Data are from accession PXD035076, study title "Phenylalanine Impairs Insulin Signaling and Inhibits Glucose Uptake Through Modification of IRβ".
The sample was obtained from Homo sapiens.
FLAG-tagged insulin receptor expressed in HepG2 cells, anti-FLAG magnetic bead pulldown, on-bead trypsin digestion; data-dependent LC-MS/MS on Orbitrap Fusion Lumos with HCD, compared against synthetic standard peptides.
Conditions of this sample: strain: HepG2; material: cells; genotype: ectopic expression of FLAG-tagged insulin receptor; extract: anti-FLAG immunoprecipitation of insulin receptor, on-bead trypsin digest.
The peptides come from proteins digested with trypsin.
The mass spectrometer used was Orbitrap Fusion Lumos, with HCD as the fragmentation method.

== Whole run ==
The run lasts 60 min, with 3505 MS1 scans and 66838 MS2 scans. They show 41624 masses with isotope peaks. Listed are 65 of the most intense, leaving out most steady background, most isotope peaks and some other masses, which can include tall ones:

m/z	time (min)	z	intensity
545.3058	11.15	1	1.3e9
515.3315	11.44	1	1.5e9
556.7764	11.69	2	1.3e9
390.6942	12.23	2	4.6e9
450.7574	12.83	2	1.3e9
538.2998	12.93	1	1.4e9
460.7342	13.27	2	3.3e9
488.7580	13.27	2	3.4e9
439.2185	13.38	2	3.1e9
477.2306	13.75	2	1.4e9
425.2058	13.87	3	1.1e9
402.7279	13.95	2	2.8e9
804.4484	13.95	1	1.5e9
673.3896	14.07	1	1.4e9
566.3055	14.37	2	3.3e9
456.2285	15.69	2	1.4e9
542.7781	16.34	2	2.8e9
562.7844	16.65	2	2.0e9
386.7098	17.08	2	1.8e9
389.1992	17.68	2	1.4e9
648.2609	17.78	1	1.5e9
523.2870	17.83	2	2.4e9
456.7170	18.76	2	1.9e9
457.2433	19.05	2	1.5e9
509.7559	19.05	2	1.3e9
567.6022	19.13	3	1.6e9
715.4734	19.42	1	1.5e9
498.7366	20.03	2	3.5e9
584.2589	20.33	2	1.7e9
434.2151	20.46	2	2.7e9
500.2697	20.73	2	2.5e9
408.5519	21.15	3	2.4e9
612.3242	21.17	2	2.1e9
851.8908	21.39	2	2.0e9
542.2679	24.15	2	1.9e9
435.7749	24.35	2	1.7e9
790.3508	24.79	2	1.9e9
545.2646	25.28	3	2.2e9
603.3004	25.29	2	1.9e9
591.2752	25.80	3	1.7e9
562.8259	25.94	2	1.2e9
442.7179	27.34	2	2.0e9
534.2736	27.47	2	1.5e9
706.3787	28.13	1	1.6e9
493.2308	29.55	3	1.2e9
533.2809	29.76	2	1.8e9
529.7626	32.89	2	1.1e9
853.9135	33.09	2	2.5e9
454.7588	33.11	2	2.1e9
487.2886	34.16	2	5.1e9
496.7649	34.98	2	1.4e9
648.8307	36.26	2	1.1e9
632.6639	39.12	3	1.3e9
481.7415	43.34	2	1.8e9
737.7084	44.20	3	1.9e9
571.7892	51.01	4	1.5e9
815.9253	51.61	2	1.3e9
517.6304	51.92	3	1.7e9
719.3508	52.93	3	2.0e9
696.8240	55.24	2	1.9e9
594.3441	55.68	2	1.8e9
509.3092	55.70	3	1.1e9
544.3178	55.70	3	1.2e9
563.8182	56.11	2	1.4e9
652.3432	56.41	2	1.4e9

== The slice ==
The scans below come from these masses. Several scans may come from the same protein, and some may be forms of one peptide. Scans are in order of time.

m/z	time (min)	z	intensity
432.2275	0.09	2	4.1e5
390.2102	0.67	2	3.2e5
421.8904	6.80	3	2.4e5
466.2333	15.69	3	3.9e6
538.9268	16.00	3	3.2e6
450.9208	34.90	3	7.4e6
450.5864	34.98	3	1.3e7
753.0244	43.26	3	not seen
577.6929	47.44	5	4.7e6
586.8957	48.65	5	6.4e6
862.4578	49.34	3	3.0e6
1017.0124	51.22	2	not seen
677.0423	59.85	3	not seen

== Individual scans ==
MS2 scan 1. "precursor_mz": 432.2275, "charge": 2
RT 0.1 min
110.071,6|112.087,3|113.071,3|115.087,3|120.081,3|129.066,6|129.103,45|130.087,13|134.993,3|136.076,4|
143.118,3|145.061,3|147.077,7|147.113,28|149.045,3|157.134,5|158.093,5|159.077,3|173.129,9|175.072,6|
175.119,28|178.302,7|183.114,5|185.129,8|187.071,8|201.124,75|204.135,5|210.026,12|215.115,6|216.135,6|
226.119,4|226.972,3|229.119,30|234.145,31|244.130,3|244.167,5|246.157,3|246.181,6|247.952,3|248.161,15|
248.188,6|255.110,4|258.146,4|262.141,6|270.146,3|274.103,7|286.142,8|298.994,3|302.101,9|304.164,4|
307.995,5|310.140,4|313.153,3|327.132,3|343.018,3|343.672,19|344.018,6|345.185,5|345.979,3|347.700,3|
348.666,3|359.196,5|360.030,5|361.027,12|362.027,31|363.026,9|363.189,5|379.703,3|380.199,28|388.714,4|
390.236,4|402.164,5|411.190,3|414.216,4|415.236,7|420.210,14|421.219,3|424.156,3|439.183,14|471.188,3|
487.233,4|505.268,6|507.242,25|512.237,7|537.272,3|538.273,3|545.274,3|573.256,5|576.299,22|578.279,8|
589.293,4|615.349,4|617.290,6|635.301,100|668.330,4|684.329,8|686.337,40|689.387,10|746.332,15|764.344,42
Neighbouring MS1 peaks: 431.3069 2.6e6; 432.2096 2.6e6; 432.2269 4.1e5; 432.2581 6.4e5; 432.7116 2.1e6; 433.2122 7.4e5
Potential peptides:
  SSLADKDK [0.90]
Peak annotations:
ion	m/z
y1-H2O+	129.10
y1-NH3+	130.09
a2+	147.08
y1+	147.11
b2+	175.07
y2-H2O+	244.13
y2+	262.14
b3-H2O+	270.15
b4+	359.20
y7-H2O++	379.70
y7-NH3++	380.20
y7++	388.71
y3+	390.24
y4+	505.27
y5+	576.30
y6+	689.39
Further peaks fit a co-eluting peptide: VEGASGESK, charge 2, m/z 432.21; its peaks: b2+ 229.12, y2+ 234.15, b3+ 286.14, y3+ 363.19, y4+ 420.21, y5+ 507.24, y6+ 578.28, y7+ 635.30, y8+ 764.34

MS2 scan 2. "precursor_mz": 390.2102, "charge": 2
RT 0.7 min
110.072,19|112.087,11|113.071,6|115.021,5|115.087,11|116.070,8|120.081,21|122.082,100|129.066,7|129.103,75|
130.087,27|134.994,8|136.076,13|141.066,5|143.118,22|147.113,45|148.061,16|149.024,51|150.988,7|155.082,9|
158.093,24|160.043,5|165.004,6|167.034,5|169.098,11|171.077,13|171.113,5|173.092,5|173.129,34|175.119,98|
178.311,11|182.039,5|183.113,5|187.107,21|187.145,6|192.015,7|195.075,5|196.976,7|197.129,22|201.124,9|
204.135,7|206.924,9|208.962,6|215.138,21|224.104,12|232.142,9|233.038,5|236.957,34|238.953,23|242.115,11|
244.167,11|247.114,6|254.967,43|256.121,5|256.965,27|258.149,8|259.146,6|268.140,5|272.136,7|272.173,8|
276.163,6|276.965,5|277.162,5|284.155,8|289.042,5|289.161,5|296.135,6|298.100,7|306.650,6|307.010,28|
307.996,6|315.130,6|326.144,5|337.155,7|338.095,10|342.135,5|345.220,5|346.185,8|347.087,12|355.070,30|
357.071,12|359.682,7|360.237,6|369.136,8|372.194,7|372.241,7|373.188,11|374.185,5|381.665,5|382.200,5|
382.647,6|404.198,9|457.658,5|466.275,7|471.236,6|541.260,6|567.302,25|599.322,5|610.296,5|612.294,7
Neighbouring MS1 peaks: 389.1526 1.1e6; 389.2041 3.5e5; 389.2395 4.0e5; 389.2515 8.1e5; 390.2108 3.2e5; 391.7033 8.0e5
Potential peptides: no reliable match

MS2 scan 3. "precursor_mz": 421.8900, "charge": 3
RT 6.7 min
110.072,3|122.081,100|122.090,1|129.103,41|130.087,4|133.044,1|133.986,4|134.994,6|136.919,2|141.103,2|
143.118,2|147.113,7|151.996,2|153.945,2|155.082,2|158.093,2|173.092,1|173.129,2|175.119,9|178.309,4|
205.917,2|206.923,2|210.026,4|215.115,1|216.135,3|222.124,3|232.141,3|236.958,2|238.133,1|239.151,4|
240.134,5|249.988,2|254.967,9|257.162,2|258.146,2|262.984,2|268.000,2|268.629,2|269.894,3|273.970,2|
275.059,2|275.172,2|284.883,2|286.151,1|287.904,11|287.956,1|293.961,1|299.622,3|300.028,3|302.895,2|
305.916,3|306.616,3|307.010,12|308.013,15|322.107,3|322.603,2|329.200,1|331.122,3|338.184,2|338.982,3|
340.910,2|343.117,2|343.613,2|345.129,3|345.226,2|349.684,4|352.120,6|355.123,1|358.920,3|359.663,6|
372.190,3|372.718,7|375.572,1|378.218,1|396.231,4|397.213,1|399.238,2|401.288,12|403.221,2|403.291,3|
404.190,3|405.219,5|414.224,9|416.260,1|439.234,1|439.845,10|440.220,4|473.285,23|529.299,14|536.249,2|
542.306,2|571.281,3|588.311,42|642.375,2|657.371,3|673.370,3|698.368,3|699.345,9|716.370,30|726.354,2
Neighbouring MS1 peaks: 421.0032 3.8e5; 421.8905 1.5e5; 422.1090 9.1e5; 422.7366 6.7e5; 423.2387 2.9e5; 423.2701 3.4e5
Potential peptides: no confident match

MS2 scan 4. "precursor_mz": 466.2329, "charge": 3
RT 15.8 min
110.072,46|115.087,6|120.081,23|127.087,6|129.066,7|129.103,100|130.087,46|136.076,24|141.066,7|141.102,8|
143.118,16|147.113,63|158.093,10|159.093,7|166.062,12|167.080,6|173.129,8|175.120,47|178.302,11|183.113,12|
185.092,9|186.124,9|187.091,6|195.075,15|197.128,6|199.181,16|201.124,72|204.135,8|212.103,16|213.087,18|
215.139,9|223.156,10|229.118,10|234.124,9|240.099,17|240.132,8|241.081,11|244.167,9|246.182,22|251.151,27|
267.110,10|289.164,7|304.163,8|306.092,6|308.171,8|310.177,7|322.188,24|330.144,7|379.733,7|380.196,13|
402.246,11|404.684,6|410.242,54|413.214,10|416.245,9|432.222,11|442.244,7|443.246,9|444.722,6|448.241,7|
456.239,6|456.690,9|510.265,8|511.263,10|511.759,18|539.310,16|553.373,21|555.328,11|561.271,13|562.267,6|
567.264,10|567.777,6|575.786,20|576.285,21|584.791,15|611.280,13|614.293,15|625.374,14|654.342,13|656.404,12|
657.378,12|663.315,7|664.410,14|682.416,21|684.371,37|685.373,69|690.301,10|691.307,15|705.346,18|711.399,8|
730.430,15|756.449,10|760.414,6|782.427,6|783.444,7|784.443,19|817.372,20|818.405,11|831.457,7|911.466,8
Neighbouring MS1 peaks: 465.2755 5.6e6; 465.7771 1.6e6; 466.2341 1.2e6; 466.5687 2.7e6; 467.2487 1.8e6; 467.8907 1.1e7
Potential peptides:
  DLEQEKDHLNR [0.99]
Peak annotations:
ion	m/z
Imm-H	110.07
y1-NH3+	158.09
y1+	175.12
a2+	201.12
b2+	229.12
y2+	289.16
y3+	402.25
y7++	456.24
y8-H2O++	511.26
y8-NH3++	511.76
y4+	539.31
y9-H2O++	575.79
y9-NH3++	576.29
y9++	584.79
y5+	654.34
y6+	782.43
y7+	911.47

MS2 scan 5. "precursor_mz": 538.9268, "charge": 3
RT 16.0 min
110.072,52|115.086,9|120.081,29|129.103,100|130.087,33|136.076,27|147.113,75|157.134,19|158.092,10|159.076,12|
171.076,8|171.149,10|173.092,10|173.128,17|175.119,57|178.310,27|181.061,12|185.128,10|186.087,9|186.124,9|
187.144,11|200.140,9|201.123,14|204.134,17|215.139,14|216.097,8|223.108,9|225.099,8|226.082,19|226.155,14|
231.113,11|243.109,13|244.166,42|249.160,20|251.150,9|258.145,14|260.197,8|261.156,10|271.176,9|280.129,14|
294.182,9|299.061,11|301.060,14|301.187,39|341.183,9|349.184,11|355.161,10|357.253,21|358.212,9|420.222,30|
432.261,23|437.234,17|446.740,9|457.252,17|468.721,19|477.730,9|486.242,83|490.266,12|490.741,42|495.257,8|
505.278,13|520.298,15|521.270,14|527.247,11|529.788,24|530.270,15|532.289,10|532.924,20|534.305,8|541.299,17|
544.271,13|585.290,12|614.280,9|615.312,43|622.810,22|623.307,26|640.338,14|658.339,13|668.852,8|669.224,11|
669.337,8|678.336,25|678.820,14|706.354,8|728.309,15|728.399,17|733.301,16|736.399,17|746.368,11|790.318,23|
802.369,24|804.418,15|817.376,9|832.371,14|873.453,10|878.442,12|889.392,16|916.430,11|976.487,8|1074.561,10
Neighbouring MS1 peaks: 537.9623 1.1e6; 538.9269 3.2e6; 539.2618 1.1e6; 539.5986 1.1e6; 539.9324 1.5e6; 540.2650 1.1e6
Potential peptides:
  QNQGEGQHLQNSFK [0.99]
Peak annotations:
ion	m/z
Imm-H	110.07
Imm-F	120.08
y1-H2O+	129.10
y1-NH3+	130.09
y1+	147.11
b2-H2O+	225.10
b2-NH3+	226.08
b2+	243.11
y2+	294.18
y7++	437.23
y4+	495.26
precursor-H2O+++	532.92
y10-H2O++	585.29
y11++	622.81
y11++ iso1	623.31
y6+	736.40
y7+	873.45

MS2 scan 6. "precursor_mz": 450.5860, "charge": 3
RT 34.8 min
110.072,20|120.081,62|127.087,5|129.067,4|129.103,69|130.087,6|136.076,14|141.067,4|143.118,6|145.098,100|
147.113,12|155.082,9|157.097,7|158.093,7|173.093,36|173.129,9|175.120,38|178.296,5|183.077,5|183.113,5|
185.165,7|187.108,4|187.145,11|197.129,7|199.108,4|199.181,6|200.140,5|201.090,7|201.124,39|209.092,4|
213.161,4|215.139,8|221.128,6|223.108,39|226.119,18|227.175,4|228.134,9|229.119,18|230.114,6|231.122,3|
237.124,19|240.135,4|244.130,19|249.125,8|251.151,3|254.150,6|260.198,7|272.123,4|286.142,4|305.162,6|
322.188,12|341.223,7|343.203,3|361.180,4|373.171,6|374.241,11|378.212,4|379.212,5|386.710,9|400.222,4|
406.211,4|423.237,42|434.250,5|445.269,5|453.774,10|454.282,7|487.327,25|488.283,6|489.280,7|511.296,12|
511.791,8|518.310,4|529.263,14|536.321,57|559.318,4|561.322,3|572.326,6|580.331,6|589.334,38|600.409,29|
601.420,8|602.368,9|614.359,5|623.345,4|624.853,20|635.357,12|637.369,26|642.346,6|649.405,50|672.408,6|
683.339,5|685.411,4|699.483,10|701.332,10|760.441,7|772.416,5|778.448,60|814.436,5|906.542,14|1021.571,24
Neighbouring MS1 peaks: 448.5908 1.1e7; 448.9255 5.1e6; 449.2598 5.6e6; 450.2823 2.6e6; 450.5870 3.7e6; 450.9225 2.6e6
Potential peptides:
  QTIAAISELTFR [0.70]
Peak annotations:
ion	m/z
Imm-F	120.08
y1-NH3+	158.09
y1+	175.12
b2+	230.11
y2-NH3+	305.16
y2+	322.19
b3+	343.20
y3-NH3+	406.21
y3+	423.24
y4-H2O+	518.31
y4+	536.32
b8+	814.44

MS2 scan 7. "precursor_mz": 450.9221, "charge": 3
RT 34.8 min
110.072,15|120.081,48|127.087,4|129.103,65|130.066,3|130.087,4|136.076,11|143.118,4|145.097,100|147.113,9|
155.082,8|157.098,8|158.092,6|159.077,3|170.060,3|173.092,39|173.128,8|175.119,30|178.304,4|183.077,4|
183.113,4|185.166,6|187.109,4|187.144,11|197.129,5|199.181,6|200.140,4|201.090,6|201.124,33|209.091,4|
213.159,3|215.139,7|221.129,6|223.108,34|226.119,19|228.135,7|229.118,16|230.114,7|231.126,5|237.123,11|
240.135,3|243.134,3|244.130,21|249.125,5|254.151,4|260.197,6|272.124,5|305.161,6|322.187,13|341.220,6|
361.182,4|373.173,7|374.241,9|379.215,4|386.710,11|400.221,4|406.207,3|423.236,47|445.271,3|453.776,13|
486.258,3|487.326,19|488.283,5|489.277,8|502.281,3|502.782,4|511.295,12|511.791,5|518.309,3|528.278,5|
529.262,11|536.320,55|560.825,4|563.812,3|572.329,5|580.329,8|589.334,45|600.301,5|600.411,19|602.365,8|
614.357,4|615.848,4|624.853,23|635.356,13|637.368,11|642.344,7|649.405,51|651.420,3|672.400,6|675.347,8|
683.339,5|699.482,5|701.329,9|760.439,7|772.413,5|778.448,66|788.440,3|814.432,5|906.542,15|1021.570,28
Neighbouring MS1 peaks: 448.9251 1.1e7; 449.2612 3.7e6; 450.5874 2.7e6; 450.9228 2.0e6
Potential peptides:
  QTIAAISELTFR at M+1 [0.55]
Peak annotations:
ion	m/z
Imm-F	120.08
y1-NH3+	158.09
y1+	175.12
b2+	230.11
y2-NH3+	305.16
y2+	322.19
y3-NH3+	406.21
y3+	423.24
y4-H2O+	518.31
y4+	536.32
y10++	560.83
b8+	814.43

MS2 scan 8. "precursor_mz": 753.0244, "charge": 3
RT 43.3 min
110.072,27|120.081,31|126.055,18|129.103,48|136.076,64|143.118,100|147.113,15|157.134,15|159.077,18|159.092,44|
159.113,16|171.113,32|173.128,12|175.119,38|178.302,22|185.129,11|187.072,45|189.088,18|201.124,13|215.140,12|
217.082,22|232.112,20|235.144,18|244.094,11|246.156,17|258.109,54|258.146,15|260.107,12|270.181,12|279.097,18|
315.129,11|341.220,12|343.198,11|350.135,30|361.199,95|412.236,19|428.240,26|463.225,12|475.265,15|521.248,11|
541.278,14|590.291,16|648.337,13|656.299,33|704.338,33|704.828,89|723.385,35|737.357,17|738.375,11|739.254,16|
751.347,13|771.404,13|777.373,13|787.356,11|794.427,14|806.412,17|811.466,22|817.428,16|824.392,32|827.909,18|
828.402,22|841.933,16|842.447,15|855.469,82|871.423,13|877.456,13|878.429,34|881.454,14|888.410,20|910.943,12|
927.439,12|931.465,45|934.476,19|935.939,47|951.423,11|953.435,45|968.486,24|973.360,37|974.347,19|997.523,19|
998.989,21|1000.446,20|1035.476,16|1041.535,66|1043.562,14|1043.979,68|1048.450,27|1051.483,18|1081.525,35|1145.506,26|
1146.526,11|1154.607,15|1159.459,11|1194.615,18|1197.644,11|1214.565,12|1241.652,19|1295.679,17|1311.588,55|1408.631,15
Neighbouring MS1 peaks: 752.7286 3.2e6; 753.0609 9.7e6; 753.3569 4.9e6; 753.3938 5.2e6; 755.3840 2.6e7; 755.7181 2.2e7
Potential peptides:
  GLSEDTTEETLKESFD[+57.0215]GSVR [0.25]
Peak annotations:
ion	m/z
Imm-F	120.08
a2+	143.12
b2+	171.11
y1+	175.12
b3+	258.15
y9++	541.28
y5+	590.29
y11++	648.34
y12-NH3++	704.34
y6+	737.36
y13++	777.37
y7+	824.39
y14++	827.91
y15++	878.43
y16-NH3++	927.44
y16++	935.94
y8+	953.44
y17++	1000.45
y18-NH3++	1035.48
y18++	1043.98
y9+	1081.53
y10+	1194.62
y11+	1295.68

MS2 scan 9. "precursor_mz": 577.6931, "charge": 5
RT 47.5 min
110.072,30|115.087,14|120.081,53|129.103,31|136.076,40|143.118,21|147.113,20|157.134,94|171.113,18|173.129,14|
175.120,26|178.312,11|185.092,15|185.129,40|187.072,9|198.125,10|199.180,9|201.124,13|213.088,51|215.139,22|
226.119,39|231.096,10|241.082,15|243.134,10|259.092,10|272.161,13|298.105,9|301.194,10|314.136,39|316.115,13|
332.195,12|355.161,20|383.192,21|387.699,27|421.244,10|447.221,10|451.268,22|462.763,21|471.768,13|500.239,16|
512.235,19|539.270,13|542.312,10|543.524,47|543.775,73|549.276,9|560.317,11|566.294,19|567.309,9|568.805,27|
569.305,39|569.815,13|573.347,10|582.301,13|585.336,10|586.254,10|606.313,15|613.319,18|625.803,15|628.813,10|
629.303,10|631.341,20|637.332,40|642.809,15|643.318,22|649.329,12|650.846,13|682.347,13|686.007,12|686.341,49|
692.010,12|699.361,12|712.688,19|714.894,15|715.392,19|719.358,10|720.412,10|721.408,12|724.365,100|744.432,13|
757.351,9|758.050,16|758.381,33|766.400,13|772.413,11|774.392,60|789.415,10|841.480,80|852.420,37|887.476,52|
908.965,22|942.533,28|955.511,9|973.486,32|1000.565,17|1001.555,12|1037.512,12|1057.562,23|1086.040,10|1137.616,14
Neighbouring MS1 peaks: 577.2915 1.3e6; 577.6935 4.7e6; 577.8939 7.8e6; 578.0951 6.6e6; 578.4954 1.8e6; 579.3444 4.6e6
Potential peptides:
  ALEEGLTPQEIC[+57.0215]DKYHIIHADIYR [0.99]
Peak annotations:
ion	m/z
Imm-H	110.07
Imm-Y	136.08
int(GL-CO)	143.12
a2+	157.13
int(GL)	171.11
y1+	175.12
b2+	185.13
int(EG)	187.07
int(PQ-CO)	198.13
int(LT)	215.14
int(PQ)	226.12
int(EE-CO)	231.10
int(EE-H2O)	241.08
int(LE)	243.13
int(EE)	259.09
int(GLT)	272.16
int(EEG-H2O)	298.11
int(EEG)	316.12
int(PQE)	355.16
y6++	387.70
y3+	451.27
b5+	500.24
int(KYHI)	542.31
y4-NH3+	549.28
y4+	566.29
y14+++	606.31
b6+	613.32
y5+	637.33
y15+++	649.33
y10++	650.85
y16+++	692.01
y11++	714.89
y11++ iso1	715.39
y17+++	724.37
y18+++	758.05
y18+++ iso1	758.38
y12++	772.41
y6+	774.39
y13++	852.42
y7+	887.48
y14++	908.97
y15++	973.49
y8+	1000.57
y16++	1037.51
y17++	1086.04
y9+	1137.62

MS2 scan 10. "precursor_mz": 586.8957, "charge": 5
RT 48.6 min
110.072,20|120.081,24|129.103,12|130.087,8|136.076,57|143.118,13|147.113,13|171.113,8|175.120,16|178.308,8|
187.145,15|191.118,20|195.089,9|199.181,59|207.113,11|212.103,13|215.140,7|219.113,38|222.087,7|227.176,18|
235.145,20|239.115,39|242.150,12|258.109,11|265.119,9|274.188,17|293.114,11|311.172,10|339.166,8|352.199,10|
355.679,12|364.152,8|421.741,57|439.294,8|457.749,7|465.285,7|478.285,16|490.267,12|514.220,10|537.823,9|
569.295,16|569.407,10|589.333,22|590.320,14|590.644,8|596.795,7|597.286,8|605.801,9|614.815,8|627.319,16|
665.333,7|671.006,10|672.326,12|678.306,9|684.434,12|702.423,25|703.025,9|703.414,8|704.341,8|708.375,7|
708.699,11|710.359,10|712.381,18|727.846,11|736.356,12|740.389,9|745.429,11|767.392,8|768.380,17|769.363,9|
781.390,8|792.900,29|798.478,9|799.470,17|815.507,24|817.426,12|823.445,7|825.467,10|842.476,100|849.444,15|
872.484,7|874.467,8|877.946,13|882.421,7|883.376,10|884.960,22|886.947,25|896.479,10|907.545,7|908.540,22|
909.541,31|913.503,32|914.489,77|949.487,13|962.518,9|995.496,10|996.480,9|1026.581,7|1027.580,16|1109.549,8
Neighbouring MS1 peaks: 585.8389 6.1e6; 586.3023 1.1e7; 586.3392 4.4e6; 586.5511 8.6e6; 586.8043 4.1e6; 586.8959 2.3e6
Potential peptides:
  QQEQLTAAYEALLQDHEHLGTLHER [0.99]
Peak annotations:
ion	m/z
Imm-H	110.07
Imm-Y	136.08
y1+	175.12
b2-H2O+	239.12
int(TLH)	352.20
int(AYE)	364.15
b4+	514.22
y10-H2O++	605.80
y10++	614.82
b5+	627.32
y11++	672.33
b6-H2O+	710.36
y6+	712.38
y12-NH3++	727.85
y12++	736.36
b7-H2O+	781.39
y13++	792.90
y7+	825.47
y14++	849.44
y15++	884.96
y16++	949.49
y8+	962.52

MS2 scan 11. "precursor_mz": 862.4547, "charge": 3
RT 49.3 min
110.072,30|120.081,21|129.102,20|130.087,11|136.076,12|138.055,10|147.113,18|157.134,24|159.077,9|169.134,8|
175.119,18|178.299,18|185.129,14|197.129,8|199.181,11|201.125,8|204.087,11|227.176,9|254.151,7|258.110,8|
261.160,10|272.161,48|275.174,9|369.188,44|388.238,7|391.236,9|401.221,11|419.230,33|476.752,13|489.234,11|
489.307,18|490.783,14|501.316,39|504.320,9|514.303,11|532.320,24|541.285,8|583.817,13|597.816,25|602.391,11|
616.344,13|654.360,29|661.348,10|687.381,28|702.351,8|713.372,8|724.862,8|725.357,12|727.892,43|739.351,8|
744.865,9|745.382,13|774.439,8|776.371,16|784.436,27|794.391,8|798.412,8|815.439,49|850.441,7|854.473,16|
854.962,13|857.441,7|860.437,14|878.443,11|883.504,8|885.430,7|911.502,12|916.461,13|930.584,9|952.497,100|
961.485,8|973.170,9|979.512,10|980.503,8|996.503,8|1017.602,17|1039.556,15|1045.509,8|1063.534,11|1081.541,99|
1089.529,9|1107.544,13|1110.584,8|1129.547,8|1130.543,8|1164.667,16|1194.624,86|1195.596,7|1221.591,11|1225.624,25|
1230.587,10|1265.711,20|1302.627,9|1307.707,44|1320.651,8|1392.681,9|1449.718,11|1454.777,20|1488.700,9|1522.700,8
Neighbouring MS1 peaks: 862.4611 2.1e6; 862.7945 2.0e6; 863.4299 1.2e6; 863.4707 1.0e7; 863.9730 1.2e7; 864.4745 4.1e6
Potential peptides:
  EQLQHLETQNVTFSSQILTLQK [0.90]
Peak annotations:
ion	m/z
Imm-H	110.07
Imm-F	120.08
y1-H2O+	129.10
y1-NH3+	130.09
y1+	147.11
b2+	258.11
y2+	275.17
y4+	489.31
y5+	602.39
b12-H2O++	702.35
b13-NH3++	776.37
a7+	850.44
y15++	854.47
b7-H2O+	860.44
b7+	878.44
b8-H2O+	961.49
y9+	1017.60
b9-H2O+	1089.53
b9+	1107.54
y10+	1164.67
b10+	1221.59
y11+	1265.71
b11+	1320.65

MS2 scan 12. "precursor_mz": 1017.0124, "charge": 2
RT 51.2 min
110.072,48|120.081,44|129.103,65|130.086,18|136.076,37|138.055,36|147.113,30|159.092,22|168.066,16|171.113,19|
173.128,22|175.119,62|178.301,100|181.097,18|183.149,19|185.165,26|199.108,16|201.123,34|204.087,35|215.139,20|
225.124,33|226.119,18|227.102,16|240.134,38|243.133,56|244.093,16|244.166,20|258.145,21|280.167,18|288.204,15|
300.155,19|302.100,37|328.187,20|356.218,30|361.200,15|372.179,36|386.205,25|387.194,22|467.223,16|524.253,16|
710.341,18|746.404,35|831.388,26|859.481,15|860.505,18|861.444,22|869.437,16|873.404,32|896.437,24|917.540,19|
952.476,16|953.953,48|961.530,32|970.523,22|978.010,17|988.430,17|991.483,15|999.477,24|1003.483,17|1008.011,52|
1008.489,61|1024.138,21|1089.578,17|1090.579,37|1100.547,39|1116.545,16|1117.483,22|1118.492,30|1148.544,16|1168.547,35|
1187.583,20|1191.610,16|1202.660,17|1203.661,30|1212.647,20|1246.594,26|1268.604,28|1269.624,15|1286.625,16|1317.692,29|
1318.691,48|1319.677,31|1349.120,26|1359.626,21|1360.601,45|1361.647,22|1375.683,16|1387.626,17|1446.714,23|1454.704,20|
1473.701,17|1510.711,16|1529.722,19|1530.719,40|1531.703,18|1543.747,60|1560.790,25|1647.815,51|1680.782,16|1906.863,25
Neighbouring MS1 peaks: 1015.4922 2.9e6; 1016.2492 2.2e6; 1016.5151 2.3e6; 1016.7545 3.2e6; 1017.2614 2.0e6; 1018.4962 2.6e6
Potential peptides:
  EKQSN[+0.9840]QDLETLSEELIR [0.50]
  EKQSNQ[+0.9840]DLETLSEELIR [0.45]
Peak annotations (first sequence):
ion	m/z
y1+	175.12
b2-H2O+	240.13
b2+	258.15
y2+	288.20
int(ELI)	356.22
int(EEL)	372.18
b3+	386.21
y6+	746.40
y7+	859.48
b15++	873.40
y16++	952.48
precursor-H2O++	1008.01
precursor-NH3++	1008.49
y9+	1089.58
y10+	1202.66
y11+	1317.69
y13-NH3+	1543.75
y13+	1560.79
y14+	1647.82

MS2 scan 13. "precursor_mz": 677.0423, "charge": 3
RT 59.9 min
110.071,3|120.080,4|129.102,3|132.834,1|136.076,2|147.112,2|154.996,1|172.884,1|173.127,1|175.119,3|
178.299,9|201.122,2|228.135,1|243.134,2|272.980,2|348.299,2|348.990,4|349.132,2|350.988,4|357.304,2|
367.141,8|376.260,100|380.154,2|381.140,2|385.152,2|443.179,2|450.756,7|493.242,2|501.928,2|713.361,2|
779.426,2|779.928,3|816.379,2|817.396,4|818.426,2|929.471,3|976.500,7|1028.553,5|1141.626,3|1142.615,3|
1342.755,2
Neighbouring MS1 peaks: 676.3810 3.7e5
Potential peptides: no peptide assigned

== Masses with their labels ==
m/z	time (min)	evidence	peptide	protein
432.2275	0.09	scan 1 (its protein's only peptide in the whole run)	SSLADKDK	SYBU (rests on one peptide)
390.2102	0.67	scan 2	unlabelled	-
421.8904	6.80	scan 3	unlabelled	-
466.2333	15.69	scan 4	DLEQEKDHLNR	CCDC88C
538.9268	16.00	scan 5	QNQGEGQHLQNSFK	CCDC88C
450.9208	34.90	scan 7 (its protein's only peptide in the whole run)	QTIAAISELTFR at M+1 (uncertain)	CENPS, if the peptide is right (rests on one peptide)
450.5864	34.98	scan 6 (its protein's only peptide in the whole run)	QTIAAISELTFR (uncertain)	CENPS, if the peptide is right (rests on one peptide)
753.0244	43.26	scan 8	GLSEDTTEETLKESFD[+57.0215]GSVR (only a guess)	NCL, if the peptide is right
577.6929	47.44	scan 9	ALEEGLTPQEIC[+57.0215]DKYHIIHADIYR	MARS1
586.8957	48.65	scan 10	QQEQLTAAYEALLQDHEHLGTLHER	CCDC88C
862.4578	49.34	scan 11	EQLQHLETQNVTFSSQILTLQK	CCDC88C
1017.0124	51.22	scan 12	EKQSN[+0.9840]QDLETLSEELIR (site uncertain)	CCDC88C
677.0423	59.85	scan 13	unlabelled	-

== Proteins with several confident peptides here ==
- Scans 4, 5, 10, 11 and 12: 5 peptides of Protein Daple (CCDC88C, Q9P219). These scans cover residues 520-536, 558-568, 1012-1025, 1078-1099 and 1156-1180 of its 2028 residues.